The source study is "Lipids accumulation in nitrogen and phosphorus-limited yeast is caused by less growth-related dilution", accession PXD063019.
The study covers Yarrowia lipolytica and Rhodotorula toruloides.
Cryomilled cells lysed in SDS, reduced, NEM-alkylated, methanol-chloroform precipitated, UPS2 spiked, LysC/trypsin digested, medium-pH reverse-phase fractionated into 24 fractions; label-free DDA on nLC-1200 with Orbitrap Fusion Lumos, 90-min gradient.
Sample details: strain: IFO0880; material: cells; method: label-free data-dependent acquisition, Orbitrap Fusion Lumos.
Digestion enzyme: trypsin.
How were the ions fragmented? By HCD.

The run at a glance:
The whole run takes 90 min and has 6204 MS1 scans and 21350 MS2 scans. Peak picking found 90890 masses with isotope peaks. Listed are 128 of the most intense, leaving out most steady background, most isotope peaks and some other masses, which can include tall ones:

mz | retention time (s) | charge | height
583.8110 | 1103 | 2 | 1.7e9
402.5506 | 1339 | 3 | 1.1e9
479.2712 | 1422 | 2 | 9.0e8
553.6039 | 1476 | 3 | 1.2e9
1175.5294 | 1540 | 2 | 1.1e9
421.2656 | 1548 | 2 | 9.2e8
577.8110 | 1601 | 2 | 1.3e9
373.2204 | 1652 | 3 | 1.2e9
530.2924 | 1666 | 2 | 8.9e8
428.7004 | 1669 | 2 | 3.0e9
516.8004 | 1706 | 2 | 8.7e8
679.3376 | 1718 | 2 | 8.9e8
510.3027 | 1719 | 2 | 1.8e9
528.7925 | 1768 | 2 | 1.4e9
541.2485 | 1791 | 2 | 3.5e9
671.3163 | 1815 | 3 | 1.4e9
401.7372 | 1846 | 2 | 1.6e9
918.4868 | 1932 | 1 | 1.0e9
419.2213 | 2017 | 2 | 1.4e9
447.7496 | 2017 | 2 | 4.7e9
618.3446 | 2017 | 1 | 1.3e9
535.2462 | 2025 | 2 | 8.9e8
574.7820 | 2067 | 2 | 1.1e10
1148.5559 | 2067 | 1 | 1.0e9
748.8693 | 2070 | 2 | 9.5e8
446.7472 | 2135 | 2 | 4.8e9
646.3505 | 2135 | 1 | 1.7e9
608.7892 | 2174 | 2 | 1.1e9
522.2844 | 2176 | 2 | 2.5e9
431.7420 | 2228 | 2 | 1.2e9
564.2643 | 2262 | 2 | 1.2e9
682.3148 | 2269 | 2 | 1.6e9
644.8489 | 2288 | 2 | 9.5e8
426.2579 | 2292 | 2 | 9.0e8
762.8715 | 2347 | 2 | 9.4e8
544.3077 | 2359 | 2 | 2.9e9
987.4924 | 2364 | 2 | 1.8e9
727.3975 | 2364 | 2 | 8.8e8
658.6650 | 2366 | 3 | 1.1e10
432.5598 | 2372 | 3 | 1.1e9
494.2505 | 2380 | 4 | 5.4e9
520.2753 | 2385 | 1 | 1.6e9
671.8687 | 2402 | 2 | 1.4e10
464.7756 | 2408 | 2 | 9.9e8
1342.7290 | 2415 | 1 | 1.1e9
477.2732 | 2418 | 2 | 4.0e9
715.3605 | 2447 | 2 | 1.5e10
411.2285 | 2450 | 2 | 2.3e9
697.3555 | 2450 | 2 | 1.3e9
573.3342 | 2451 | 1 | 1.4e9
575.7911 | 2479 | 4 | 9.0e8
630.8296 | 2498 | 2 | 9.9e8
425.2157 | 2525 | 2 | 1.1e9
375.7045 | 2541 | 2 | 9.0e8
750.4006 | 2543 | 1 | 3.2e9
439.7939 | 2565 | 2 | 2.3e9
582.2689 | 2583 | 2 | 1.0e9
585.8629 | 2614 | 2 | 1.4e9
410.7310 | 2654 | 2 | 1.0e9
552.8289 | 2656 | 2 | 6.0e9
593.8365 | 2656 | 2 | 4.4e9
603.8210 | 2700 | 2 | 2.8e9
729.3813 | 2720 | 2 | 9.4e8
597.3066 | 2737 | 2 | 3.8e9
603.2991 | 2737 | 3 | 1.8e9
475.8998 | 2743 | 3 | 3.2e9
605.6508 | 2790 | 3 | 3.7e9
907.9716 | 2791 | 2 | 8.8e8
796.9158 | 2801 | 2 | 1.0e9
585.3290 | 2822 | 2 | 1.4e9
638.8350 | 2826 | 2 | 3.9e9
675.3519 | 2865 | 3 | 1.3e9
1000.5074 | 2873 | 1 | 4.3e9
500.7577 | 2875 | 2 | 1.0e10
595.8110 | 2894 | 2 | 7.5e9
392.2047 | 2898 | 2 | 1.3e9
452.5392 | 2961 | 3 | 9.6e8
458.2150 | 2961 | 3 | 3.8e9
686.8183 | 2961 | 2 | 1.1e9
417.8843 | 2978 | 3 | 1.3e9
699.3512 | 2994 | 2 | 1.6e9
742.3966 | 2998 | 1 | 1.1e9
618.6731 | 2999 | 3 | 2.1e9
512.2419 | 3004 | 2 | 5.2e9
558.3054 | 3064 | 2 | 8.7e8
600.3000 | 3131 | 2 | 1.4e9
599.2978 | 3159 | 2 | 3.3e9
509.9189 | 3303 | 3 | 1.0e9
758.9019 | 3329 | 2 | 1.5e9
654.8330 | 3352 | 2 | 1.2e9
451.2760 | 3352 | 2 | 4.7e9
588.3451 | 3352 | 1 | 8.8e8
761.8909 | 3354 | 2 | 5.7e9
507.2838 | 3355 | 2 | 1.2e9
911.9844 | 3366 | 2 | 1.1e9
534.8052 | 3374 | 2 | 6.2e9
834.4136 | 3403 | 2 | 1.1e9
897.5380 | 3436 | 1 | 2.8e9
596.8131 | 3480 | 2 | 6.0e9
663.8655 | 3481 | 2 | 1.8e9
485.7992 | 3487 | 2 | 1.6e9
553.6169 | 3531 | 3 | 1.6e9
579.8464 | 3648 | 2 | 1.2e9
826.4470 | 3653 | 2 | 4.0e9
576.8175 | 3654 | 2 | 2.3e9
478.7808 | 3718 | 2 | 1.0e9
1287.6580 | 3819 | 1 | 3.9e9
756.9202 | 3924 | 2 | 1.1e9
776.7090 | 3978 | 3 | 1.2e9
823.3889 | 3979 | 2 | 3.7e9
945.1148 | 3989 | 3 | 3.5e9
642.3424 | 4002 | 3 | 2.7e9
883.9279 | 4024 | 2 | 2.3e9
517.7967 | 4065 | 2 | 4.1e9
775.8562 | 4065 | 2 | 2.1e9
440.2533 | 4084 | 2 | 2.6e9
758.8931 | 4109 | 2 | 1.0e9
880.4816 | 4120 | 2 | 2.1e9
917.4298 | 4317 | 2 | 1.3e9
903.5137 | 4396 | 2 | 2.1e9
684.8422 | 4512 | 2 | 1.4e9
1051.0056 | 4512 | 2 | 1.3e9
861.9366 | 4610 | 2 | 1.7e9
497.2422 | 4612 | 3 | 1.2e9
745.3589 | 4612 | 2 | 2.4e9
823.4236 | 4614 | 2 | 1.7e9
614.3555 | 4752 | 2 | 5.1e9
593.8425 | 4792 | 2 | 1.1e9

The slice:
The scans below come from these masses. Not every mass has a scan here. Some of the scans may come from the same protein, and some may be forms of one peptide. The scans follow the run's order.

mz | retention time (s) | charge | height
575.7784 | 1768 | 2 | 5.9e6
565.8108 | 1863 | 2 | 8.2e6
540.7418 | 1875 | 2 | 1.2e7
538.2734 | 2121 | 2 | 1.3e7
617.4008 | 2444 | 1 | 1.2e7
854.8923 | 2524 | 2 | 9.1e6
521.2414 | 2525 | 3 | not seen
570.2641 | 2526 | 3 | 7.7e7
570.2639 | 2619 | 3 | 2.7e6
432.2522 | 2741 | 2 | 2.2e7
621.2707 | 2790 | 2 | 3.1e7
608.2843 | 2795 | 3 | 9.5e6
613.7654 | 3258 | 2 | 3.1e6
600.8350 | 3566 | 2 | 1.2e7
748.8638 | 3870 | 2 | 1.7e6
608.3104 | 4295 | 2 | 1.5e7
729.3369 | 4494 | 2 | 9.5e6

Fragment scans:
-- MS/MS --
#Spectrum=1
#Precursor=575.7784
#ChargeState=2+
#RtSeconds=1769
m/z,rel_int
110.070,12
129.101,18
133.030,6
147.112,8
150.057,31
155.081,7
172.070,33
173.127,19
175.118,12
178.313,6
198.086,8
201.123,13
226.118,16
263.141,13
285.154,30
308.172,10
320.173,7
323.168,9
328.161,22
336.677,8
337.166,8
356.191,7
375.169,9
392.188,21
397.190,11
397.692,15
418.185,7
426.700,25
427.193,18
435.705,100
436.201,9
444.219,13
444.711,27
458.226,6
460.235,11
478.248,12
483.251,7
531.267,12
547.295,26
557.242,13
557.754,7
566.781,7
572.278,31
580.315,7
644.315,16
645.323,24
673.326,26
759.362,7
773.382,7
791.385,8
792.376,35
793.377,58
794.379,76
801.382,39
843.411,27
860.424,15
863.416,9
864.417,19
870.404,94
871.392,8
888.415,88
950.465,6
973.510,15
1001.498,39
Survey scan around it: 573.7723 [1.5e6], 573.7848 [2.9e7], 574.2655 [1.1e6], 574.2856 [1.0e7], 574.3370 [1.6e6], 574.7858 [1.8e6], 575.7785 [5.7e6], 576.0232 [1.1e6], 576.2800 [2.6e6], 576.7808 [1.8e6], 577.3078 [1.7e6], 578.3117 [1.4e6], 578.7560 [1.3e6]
Best match: RATDQTQSIM
Match probability: 99%
Annotated peaks: 435.705 -> b8-H2O^2 | 870.404 -> b8-H2O | 888.415 -> b8 | 1001.498 -> b9 | 801.382 -> b7 | 572.278 -> b5 | 150.057 -> y1 | 444.711 -> b8^2 | 673.326 -> b6 | 328.161 -> b6-H2O^2 | 392.188 -> b7-H2O^2 | 173.127 -> int SI-CO | 427.193 -> b4-NH3 | 973.510 -> a9 | 860.424 -> a8 | 444.219 -> b4 | 201.123 -> int SI | 263.141 -> y2 | 436.201 -> b8-NH3^2 | 337.166 -> b6^2 | 871.392 -> b8-NH3

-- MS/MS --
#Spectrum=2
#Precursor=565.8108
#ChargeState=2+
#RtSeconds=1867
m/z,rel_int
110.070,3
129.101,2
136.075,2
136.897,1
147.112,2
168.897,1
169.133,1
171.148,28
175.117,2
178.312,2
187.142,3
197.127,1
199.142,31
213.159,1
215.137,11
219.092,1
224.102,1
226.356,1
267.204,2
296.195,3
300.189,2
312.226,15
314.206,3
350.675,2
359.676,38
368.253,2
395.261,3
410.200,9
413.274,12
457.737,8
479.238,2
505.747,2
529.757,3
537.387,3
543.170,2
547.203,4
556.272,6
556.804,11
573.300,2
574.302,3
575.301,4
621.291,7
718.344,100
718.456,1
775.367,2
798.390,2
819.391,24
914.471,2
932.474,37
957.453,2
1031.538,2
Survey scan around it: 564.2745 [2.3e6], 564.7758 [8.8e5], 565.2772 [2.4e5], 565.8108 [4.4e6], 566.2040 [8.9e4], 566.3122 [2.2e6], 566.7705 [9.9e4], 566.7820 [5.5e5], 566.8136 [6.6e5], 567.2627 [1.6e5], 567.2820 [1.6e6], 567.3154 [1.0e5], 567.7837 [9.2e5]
Best match: VVLTPGSASGSR
Match probability: 99%
Annotated peaks: 718.344 -> y8 | 359.676 -> y8^2 | 932.474 -> y10 | 199.142 -> b2 | 171.148 -> a2 | 819.391 -> y9 | 312.226 -> b3 | 413.274 -> b4 | 556.804 -> precursor-H2O^2 | 215.137 -> int LT | 410.200 -> y9^2 | 457.737 -> y10-H2O^2 | 621.291 -> y7 | 187.142 -> int LT-CO | 395.261 -> b4-H2O | 296.195 -> int VLT-H2O | 314.206 -> int VLT | 175.117 -> y1 | 914.471 -> y10-H2O | 1031.538 -> y11 | 197.127 -> int LT-H2O | 213.159 -> int VL

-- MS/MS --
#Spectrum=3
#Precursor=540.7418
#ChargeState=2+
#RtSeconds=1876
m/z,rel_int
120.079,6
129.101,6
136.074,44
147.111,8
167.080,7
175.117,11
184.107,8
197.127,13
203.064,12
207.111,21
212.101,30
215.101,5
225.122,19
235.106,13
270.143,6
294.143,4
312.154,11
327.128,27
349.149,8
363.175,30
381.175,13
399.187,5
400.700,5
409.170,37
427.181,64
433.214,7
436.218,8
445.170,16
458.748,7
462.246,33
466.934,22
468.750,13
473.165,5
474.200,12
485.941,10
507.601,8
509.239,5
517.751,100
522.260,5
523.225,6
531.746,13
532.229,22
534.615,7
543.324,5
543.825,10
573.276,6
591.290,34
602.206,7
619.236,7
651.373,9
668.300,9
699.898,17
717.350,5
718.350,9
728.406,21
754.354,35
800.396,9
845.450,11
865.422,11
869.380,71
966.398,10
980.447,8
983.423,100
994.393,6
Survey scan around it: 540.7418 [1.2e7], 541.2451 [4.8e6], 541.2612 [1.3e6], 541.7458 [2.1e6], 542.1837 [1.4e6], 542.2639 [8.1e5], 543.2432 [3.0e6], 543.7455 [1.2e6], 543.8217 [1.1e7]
Best match: PNDYEVGMR
Match probability: 99%
Annotated peaks: 983.423 -> y8 | 869.380 -> y7 | 136.074 -> Y immonium | 754.354 -> y6 | 591.290 -> y5 | 462.246 -> y4 | 212.101 -> b2 | 363.175 -> y3 | 327.128 -> b3 | 532.229 -> precursor-NH3^2 | 175.117 -> y1 | 966.398 -> y8-NH3 | 184.107 -> a2 | 602.206 -> b5-NH3 | 619.236 -> b5 | 573.276 -> y5-H2O | 473.165 -> b4-NH3

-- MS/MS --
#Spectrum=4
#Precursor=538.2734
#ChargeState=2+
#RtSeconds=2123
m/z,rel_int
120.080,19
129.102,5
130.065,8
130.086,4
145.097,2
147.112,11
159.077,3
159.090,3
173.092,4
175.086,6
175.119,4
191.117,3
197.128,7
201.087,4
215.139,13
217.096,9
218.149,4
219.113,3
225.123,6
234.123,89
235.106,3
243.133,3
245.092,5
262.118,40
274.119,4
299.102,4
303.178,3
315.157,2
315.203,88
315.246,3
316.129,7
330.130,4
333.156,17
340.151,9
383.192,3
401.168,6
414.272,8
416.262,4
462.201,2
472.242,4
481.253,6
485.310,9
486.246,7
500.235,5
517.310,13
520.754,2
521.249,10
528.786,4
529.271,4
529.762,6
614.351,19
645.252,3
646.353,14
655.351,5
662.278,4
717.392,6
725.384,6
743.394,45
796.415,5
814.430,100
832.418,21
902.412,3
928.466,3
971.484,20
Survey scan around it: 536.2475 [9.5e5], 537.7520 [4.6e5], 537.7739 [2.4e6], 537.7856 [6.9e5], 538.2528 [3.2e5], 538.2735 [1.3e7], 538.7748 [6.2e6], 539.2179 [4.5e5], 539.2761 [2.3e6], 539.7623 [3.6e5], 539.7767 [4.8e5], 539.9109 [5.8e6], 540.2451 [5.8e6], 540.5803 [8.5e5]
Best match: NFAEEAVPAK
Match probability: 99%
Annotated peaks: 814.430 -> y8 | 234.123 -> a2 | 315.203 -> y3 | 743.394 -> y7 | 262.118 -> b2 | 120.080 -> F immonium | 614.351 -> y6 | 333.156 -> b3 | 147.112 -> y1 | 485.310 -> y5 | 414.272 -> y4 | 197.128 -> int VP | 316.129 -> b3-NH3 | 401.168 -> int AEEA | 529.762 -> precursor-NH3^2 | 481.253 -> y9^2 | 725.384 -> y7-H2O | 796.415 -> y8-H2O | 129.102 -> y1-H2O | 245.092 -> b2-NH3 | 662.278 -> b6 | 218.149 -> y2 | 130.086 -> y1-NH3 | 330.130 -> int AEE | 529.271 -> precursor-H2O^2 | 173.092 -> int AE-CO | 201.087 -> int AE | 645.252 -> b6-NH3 | 219.113 -> int FA | 191.117 -> int FA-CO | 462.201 -> b4

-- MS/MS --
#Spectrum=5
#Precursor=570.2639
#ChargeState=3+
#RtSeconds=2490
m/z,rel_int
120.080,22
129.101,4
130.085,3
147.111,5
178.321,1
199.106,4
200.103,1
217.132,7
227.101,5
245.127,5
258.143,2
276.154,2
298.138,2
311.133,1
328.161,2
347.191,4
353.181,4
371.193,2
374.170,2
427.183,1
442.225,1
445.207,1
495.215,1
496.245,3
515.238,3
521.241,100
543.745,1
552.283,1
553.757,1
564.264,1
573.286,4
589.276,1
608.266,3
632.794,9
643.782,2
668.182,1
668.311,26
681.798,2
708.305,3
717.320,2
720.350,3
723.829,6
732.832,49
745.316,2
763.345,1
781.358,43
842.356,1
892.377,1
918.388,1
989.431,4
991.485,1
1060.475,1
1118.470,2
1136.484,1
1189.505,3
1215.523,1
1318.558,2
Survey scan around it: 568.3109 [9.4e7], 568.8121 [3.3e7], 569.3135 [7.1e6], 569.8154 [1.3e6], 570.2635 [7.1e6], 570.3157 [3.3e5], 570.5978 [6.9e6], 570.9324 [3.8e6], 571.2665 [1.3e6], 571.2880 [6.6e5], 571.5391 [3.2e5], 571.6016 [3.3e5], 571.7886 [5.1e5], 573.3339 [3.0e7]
Best match: FPEASADRDFPEAEK
Match probability: 99%
Annotated peaks: 521.241 -> y14^3 | 732.832 -> y13^2 | 781.358 -> y14^2 | 668.311 -> y12^2 | 120.080 -> F immonium | 632.794 -> y11^2 | 217.132 -> a2 | 723.829 -> y13-H2O^2 | 227.101 -> int PE | 147.111 -> y1 | 245.127 -> b2 | 347.191 -> y3 | 129.101 -> y1-H2O | 199.106 -> int PE-CO | 989.431 -> b9 | 573.286 -> y5 | 130.085 -> y1-NH3 | 720.350 -> y6 | 496.245 -> y8^2 | 681.798 -> b12^2 | 298.138 -> int PEA | 276.154 -> y2 | 374.170 -> b3 | 258.143 -> y2-H2O | 717.320 -> b13^2 | 445.207 -> b4 | 589.276 -> y10^2 | 427.183 -> int PEAE | 564.264 -> precursor-H2O^3 | 495.215 -> b9^2 | 991.485 -> y8 | 553.757 -> y9^2

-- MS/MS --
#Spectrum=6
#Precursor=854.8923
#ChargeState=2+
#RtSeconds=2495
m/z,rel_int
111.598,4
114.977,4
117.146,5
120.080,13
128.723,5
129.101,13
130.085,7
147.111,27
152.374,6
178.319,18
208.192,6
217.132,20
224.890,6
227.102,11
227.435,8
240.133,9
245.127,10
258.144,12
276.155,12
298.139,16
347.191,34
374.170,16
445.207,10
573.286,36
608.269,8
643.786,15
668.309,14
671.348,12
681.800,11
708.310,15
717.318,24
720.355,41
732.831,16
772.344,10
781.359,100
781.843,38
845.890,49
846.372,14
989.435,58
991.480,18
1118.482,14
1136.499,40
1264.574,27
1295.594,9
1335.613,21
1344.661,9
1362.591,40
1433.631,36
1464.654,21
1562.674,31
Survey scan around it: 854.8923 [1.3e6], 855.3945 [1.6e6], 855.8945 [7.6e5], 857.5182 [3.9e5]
Same neutral mass as scan 5, in a different charge state and at about the same time. Recurring here: that scan's y2, y3, y5, y6, y8, y12^2, y13^2 and y14^2.
Best match: FPEASADRDFPEAEK
Match probability: 99%
Annotated peaks: 781.359 -> y14^2 | 989.435 -> b9 | 845.890 -> precursor-H2O^2 | 720.355 -> y6 | 1136.499 -> b10 | 1362.591 -> b12 | 781.843 -> b14^2 | 1433.631 -> b13 | 573.286 -> y5 | 347.191 -> y3 | 1562.674 -> b14 | 1264.574 -> y11 | 147.111 -> y1 | 717.318 -> b13^2 | 1335.613 -> y12 | 1464.654 -> y13 | 217.132 -> a2 | 991.480 -> y8 | 374.170 -> b3 | 732.831 -> y13^2 | 298.139 -> int PEA | 708.310 -> b13-H2O^2 | 846.372 -> precursor-NH3^2 | 1118.482 -> b10-H2O | 668.309 -> y12^2 | 120.080 -> F immonium | 129.101 -> y1-H2O | 258.144 -> y2-H2O | 276.155 -> y2 | 227.102 -> int PE | 681.800 -> b12^2 | 245.127 -> b2 | 445.207 -> b4 | 608.269 -> b11-H2O^2 | 130.085 -> y1-NH3

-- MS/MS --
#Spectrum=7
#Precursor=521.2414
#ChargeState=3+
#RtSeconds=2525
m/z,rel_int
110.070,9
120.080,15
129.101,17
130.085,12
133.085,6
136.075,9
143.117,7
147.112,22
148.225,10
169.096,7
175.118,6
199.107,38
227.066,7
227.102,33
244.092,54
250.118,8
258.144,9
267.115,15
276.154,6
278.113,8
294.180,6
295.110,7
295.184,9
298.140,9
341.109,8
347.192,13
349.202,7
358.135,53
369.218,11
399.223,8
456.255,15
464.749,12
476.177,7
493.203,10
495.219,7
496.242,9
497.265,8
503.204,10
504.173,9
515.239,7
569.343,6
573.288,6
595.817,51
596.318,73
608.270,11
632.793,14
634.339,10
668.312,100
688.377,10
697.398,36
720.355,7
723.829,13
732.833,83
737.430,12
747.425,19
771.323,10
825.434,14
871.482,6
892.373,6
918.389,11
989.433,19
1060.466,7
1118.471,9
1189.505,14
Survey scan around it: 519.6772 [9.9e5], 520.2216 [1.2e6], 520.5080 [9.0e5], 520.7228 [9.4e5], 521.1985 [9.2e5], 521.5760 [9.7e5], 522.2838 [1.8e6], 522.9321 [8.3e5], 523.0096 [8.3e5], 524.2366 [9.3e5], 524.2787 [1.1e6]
Relative to scan 5, the neutral mass is about 147.07 Da lighter. Recurring here: that scan's y2, y3, y5, y6, y8^2, y11^2, y12^2 and y13^2. Shifted by that mass, divided by the ion's charge: scan 5's b3 to 227.102 (b2 here), b4 to 298.140 (b3 here), b12^2 to 608.270 (b11^2 here).
Best match: PEASADRDFPEAEK
Match probability: 99%
Annotated peaks: 668.312 -> y12^2 | 732.833 -> y13^2 | 199.107 -> a2 | 227.102 -> b2 | 147.112 -> y1 | 989.433 -> b9 | 129.101 -> y1-H2O | 120.080 -> F immonium | 632.793 -> y11^2 | 723.829 -> y13-H2O^2 | 347.192 -> y3 | 130.085 -> y1-NH3 | 608.270 -> b11^2 | 258.144 -> y2-H2O | 496.242 -> y8^2 | 298.140 -> b3 | 720.355 -> y6 | 515.239 -> precursor-H2O^3 | 495.219 -> b9^2 | 573.288 -> y5 | 276.154 -> y2

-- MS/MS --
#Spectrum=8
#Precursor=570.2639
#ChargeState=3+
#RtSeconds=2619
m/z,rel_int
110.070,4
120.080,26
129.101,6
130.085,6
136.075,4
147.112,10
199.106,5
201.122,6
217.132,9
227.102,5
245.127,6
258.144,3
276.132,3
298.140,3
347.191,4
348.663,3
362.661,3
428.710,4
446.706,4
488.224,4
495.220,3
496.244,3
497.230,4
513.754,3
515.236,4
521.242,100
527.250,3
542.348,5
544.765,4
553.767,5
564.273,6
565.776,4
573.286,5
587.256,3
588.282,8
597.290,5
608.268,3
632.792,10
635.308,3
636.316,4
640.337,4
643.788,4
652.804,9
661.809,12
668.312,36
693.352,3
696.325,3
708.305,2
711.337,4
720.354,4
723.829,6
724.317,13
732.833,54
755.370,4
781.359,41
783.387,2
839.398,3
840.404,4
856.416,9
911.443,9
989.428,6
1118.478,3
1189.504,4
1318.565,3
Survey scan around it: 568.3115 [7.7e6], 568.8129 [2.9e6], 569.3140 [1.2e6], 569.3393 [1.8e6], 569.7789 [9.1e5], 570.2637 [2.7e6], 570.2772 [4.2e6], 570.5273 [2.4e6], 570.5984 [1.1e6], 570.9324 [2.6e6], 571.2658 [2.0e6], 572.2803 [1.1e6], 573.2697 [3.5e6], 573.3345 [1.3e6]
Same precursor as scan 5, but 2 min later. The peaks in common include scan 5's y5, y6, y8^2, y11^2, y12^2, y13^2, y14^2 and y14^3.
Best match: FPEASADRDFPEAEK
Match probability: 99%
Annotated peaks: 521.242 -> y14^3 | 732.833 -> y13^2 | 781.359 -> y14^2 | 668.312 -> y12^2 | 120.080 -> F immonium | 724.317 -> y13-NH3^2 | 147.112 -> y1 | 632.792 -> y11^2 | 217.132 -> a2 | 723.829 -> y13-H2O^2 | 129.101 -> y1-H2O | 245.127 -> b2 | 989.428 -> b9 | 130.085 -> y1-NH3 | 227.102 -> int PE | 199.106 -> int PE-CO | 573.286 -> y5 | 347.191 -> y3 | 720.354 -> y6 | 258.144 -> y2-H2O | 1118.478 -> b10-H2O | 495.220 -> b9^2 | 608.268 -> b11-H2O^2 | 496.244 -> y8^2 | 298.140 -> int PEA | 708.305 -> b13-H2O^2

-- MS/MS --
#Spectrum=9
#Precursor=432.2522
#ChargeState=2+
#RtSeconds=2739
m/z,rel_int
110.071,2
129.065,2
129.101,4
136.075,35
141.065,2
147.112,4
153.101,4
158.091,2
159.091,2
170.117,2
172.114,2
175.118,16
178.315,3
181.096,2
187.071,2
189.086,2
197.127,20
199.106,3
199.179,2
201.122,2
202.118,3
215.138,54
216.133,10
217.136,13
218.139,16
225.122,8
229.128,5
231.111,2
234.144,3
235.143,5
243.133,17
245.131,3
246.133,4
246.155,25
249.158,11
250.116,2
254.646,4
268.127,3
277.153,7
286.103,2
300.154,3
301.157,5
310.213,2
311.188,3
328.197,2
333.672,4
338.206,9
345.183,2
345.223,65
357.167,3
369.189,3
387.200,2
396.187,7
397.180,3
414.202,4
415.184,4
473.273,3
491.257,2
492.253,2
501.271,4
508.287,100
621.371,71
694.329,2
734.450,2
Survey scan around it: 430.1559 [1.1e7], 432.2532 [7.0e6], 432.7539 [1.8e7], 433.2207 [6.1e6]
Best match: ELLYVAR
Match probability: 99%
Annotated peaks: 508.287 -> y4 | 621.371 -> y5 | 345.223 -> y3 | 215.138 -> a2 | 136.075 -> Y immonium | 246.155 -> y2 | 243.133 -> b2 | 175.118 -> y1 | 249.158 -> int LY-CO | 338.206 -> b3-H2O | 225.122 -> b2-H2O | 277.153 -> int LY | 229.128 -> y2-NH3 | 254.646 -> y4^2 | 246.133 -> y4-NH3^2 | 501.271 -> b4-H2O | 311.188 -> y5^2 | 734.450 -> y6 | 491.257 -> y4-NH3 | 328.197 -> y3-NH3 | 158.091 -> y1-NH3

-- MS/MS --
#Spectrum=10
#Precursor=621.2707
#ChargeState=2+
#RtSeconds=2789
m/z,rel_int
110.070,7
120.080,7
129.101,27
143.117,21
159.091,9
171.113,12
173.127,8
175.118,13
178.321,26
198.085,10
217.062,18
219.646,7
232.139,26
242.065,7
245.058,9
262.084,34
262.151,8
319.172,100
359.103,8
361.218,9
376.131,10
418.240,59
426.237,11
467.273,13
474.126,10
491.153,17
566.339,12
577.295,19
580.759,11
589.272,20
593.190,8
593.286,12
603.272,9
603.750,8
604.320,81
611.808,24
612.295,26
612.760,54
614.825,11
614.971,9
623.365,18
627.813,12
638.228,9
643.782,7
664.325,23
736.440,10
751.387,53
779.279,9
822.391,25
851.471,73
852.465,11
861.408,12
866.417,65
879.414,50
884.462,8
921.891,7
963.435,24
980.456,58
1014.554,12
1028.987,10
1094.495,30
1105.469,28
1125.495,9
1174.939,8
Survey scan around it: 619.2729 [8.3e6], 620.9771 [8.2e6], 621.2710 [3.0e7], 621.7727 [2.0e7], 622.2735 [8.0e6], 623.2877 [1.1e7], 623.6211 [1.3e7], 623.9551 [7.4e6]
Best match: M(ox)NNDFWVSGR
Match probability: 99%
Annotated peaks: 319.172 -> y3 | 604.320 -> y5 | 866.417 -> y7 | 418.240 -> y4 | 980.456 -> y8 | 612.760 -> precursor-NH3^2 | 751.387 -> y6 | 262.084 -> b2 | 1094.495 -> y9 | 232.139 -> y2 | 963.435 -> y8-NH3 | 589.272 -> precursor-CH4SO^2 | 491.153 -> b4 | 175.118 -> y1 | 376.131 -> b3 | 198.085 -> b2-CH4SO | 474.126 -> b4-NH3 | 245.058 -> b2-NH3 | 638.228 -> b5 | 159.091 -> W immonium | 359.103 -> b3-NH3 | 120.080 -> F immonium
Looks chimeric with: GGRPVVGLDMGGTSTDVSR (3+, m/z 620.98): 262.151 -> y2 | 361.218 -> y3 | 467.273 -> b5 | 566.339 -> b6 | 577.295 -> y5 | 623.365 -> b7 | 664.325 -> y6 | 736.440 -> b8 | 822.391 -> y8 | 851.471 -> b9 | 879.414 -> y9

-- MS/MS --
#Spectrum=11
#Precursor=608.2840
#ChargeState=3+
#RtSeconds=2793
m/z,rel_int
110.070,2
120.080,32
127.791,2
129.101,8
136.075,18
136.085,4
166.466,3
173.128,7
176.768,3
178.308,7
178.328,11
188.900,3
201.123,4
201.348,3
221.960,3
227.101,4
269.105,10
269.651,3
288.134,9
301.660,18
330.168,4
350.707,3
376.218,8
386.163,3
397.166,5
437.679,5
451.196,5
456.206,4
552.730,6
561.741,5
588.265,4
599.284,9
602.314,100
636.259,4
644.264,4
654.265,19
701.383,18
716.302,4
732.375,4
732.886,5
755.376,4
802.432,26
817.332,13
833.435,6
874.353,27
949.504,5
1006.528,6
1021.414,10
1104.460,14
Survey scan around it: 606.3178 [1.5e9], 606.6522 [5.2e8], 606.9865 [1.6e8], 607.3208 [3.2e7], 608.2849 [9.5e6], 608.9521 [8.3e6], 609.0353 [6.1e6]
Best match: MHQAN(deam)AYGFTVPEGATK
Match probability: 95%
Annotated peaks: 602.314 -> y6 | 120.080 -> F immonium | 874.353 -> b8 | 802.432 -> y8 | 654.265 -> b6 | 136.075 -> Y immonium | 301.660 -> y6^2 | 701.383 -> y7 | 1104.460 -> b10-H2O | 817.332 -> b7 | 1021.414 -> b9 | 269.105 -> b2 | 129.101 -> y1-H2O | 376.218 -> y4 | 173.128 -> int TV-CO | 552.730 -> b10-H2O^2 | 1006.528 -> y10 | 437.679 -> b8^2 | 949.504 -> y9 | 397.166 -> b3 | 561.741 -> b10^2 | 227.101 -> int PE | 201.123 -> int TV | 636.259 -> b6-H2O | 456.206 -> int PEGAT | 110.070 -> H immonium

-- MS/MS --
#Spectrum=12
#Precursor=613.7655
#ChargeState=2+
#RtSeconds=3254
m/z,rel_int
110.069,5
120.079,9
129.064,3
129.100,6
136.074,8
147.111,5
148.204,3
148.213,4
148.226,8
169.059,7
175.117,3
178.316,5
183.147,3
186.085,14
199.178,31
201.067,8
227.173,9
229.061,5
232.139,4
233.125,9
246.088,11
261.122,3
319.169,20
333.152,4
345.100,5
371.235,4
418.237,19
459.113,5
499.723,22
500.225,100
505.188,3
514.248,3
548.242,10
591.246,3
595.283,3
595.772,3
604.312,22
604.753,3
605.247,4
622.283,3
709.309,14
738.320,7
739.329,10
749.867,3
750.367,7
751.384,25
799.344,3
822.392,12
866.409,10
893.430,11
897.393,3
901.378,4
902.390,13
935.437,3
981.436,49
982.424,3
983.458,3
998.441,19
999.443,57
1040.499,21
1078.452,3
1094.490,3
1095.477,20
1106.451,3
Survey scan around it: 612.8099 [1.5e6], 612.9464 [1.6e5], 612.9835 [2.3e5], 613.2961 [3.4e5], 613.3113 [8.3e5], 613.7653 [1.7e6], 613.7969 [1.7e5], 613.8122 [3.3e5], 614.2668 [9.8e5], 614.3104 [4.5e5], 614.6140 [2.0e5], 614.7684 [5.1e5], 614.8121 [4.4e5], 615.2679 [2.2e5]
Relative to scan 10, this peptide measures about 15.01 Da lighter. Shared peaks include that scan's y1, y2, y3, y4, y5, y6 and y7.
Best match: MNN(deam)DFWVSGR
Match probability: 99%
Annotated peaks: 981.436 -> y8 | 751.384 -> y6 | 604.312 -> y5 | 319.169 -> y3 | 1095.477 -> y9 | 418.237 -> y4 | 246.088 -> b2 | 866.409 -> y7 | 548.242 -> y9^2 | 120.079 -> F immonium | 459.113 -> b4-NH3 | 229.061 -> b2-NH3 | 345.100 -> int NN(deam)D | 232.139 -> y2 | 605.247 -> precursor-NH3^2 | 604.753 -> precursor-H2O^2 | 175.117 -> y1 | 1078.452 -> y9-NH3

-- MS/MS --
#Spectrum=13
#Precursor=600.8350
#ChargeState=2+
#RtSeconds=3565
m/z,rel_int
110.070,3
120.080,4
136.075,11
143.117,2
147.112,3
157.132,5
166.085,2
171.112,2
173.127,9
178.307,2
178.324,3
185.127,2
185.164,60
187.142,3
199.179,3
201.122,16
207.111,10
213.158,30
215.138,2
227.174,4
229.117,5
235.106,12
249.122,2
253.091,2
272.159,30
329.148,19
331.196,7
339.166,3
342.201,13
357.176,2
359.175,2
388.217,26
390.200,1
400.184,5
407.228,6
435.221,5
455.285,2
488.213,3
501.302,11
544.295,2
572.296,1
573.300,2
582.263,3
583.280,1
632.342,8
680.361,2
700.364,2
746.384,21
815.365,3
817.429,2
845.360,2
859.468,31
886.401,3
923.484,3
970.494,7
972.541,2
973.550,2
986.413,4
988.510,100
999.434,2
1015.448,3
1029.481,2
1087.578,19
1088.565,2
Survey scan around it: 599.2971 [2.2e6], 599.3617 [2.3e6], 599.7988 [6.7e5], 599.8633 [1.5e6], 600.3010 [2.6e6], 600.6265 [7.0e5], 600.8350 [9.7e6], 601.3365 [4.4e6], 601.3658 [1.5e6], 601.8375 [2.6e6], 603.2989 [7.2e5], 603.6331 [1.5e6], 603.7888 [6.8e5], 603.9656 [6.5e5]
Best match: IVELNMIGPSK
Match probability: 99%
Annotated peaks: 988.510 -> y9 | 185.164 -> a2 | 859.468 -> y8 | 213.158 -> b2 | 388.217 -> y4 | 746.384 -> y7 | 1087.578 -> y10 | 201.122 -> int VE-CO | 342.201 -> b3 | 501.302 -> y5 | 632.342 -> y6 | 970.494 -> y9-H2O | 331.196 -> y3 | 229.117 -> int VE | 147.112 -> y1 | 488.213 -> int ELNM | 339.166 -> int ELN-H2O | 544.295 -> y10^2 | 171.112 -> int IG | 700.364 -> b6 | 357.176 -> int ELN | 359.175 -> int LNM | 455.285 -> b4 | 143.117 -> int IG-CO

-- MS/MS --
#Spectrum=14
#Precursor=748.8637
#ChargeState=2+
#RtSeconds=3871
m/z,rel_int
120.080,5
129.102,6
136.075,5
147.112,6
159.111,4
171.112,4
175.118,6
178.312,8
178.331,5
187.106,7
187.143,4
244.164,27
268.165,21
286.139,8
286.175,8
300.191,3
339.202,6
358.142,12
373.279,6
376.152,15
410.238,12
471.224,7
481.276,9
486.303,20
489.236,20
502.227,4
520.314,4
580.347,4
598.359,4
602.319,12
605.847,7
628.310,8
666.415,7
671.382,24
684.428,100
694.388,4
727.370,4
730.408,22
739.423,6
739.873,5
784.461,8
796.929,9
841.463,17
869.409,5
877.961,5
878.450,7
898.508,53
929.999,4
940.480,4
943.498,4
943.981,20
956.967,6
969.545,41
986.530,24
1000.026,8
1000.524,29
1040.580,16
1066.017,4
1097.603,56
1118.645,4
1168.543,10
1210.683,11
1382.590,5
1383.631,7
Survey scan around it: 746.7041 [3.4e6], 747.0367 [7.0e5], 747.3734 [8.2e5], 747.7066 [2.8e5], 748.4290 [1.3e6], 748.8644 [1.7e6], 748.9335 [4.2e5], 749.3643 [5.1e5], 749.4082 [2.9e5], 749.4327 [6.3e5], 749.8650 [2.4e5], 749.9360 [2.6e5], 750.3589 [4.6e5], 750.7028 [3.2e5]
Best match: LGGTC(nem)VNVGC(nem)VPK
Match probability: 90%
Annotated peaks: 244.164 -> y2 | 1168.543 -> y9 | 628.310 -> y5 | 1383.631 -> y12 | 129.102 -> y1-H2O | 147.112 -> y1 | 869.409 -> b8 | 171.112 -> b2 | 727.370 -> y6 | 940.480 -> y8

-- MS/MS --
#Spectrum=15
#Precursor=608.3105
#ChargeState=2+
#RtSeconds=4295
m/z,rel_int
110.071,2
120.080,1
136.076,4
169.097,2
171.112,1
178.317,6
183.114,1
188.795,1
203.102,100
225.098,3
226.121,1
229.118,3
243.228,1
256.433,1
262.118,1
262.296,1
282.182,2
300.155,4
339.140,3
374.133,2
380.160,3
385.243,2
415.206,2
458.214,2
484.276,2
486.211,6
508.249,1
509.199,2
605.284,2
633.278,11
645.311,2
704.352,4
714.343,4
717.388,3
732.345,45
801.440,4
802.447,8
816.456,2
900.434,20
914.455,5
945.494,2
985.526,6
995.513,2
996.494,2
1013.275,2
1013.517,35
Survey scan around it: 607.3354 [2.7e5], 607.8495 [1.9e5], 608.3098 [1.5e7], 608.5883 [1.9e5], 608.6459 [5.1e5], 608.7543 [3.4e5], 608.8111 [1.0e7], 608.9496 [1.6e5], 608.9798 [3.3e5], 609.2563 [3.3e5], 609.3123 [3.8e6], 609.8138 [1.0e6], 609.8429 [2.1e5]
Best match: SHNFFVPAIPS
Match probability: 99%
Annotated peaks: 203.102 -> y2 | 732.345 -> b6 | 1013.517 -> b9 | 900.434 -> b8 | 633.278 -> b5 | 985.526 -> a9 | 486.211 -> b4 | 704.352 -> a6 | 714.343 -> b6-H2O | 339.140 -> b3 | 225.098 -> b2 | 458.214 -> a4 | 169.097 -> int PA | 484.276 -> y5 | 282.182 -> int PAI | 415.206 -> b7^2 | 996.494 -> b9-NH3 | 995.513 -> b9-H2O | 605.284 -> a5 | 110.071 -> H immonium | 262.118 -> int NF | 120.080 -> F immonium

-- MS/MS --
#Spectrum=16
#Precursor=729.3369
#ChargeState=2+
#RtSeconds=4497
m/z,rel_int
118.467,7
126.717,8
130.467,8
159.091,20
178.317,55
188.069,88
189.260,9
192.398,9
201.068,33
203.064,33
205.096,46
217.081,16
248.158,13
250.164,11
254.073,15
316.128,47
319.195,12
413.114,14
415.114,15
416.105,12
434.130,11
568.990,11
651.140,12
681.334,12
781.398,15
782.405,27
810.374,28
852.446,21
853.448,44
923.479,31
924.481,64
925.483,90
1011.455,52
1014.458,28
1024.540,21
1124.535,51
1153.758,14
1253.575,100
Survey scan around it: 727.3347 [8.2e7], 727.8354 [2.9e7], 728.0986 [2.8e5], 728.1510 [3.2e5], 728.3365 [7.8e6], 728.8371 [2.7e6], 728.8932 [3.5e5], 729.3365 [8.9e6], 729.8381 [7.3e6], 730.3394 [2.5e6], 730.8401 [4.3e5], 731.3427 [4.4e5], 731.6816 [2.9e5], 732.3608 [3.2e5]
Best match: TDVQPHDFALEW
Match probability: 90%
Annotated peaks: 1253.575 -> b11 | 1011.455 -> b9 | 1124.535 -> b10 | 316.128 -> y2-H2O | 205.096 -> y1 | 1014.458 -> y8 | 159.091 -> W immonium | 217.081 -> b2 | 681.334 -> int PHDFAL

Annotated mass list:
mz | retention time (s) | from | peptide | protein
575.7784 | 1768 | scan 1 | RATDQTQSIM | Valine--tRNA ligase, mitochondrial (A0A2T0A3L0)
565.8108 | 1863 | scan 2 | VVLTPGSASGSR | BY PROTMAP: gi|472584052|gb|EMS21668.1| AP-3 complex subunit beta-2 [Rhodosporidium toruloides NP11] gi|647400305|emb|CDR45660.1| RHTO0S11e03092g1_1 [Rhodosporidium toruloides] (A0A0K3CBA0)
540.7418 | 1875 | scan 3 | PNDYEVGMR | Valine--tRNA ligase, mitochondrial (A0A2T0A3L0)
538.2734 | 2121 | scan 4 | NFAEEAVPAK | BY PROTMAP: gi|472584052|gb|EMS21668.1| AP-3 complex subunit beta-2 [Rhodosporidium toruloides NP11] gi|647400305|emb|CDR45660.1| RHTO0S11e03092g1_1 [Rhodosporidium toruloides] (A0A0K3CBA0)
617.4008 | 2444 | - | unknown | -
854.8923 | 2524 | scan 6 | FPEASADRDFPEAEK | Valine--tRNA ligase, mitochondrial (A0A2T0A3L0)
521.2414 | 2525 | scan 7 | PEASADRDFPEAEK | Valine--tRNA ligase, mitochondrial (A0A2T0A3L0)
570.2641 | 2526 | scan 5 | FPEASADRDFPEAEK | Valine--tRNA ligase, mitochondrial (A0A2T0A3L0)
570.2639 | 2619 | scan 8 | FPEASADRDFPEAEK | Valine--tRNA ligase, mitochondrial (A0A2T0A3L0)
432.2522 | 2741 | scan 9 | ELLYVAR | RHTO0S04e02146g1_1 (A0A061ANM3)
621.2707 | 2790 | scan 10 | M(ox)NNDFWVSGR | Valine--tRNA ligase, mitochondrial (A0A2T0A3L0)
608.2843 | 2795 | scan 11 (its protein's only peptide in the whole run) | MHQAN(deam)AYGFTVPEGATK | Glutathione reductase (A0A2T0A7E1) (rests on one peptide)
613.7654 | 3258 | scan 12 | MNN(deam)DFWVSGR | Valine--tRNA ligase, mitochondrial (A0A2T0A3L0)
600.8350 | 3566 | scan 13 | IVELNMIGPSK | RHTO0S04e02146g1_1 (A0A061ANM3)
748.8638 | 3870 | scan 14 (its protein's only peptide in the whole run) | LGGTC(nem)VNVGC(nem)VPK | Glutathione reductase (A0A2T0A7E1) (rests on one peptide)
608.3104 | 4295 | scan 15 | SHNFFVPAIPS | Valine--tRNA ligase, mitochondrial (A0A2T0A3L0)
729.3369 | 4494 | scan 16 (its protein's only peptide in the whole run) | TDVQPHDFALEW | GPN-loop GTPase (A0A0K3CPX6) (rests on one peptide)

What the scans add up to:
- Scans 1, 3, 5, 6, 7, 8, 10, 12 and 15: 6 peptides of Valine--tRNA ligase, mitochondrial (AAT19DRAFT_16528, A0A2T0A3L0). These scans cover residues 158-168, 465-473, 614-623, 943-952 and 956-970 of its 1129 residues.
- Scans 2 and 4: 2 peptides of BY PROTMAP: gi|472584052|gb|EMS21668.1| AP-3 complex subunit beta-2 [Rhodosporidium toruloides NP11] gi|647400305|emb|CDR45660.1| RHTO0S11e03092g1_1 [Rhodosporidium toruloides] (FGENESH: predicted gene_3.112, A0A0K3CBA0). These scans cover residues 523-532 and 745-756 of its 831 residues.
- Scans 9 and 13: 2 peptides of RHTO0S04e02146g1_1 (RHTO0S_04e02146g, A0A061ANM3). These scans cover residues 252-262 and 349-355 of its 398 residues.
- Scans 11 and 14: 2 peptides of Glutathione reductase (AAT19DRAFT_15482, A0A2T0A7E1). These scans cover residues 53-65 and 78-94 of its 490 residues.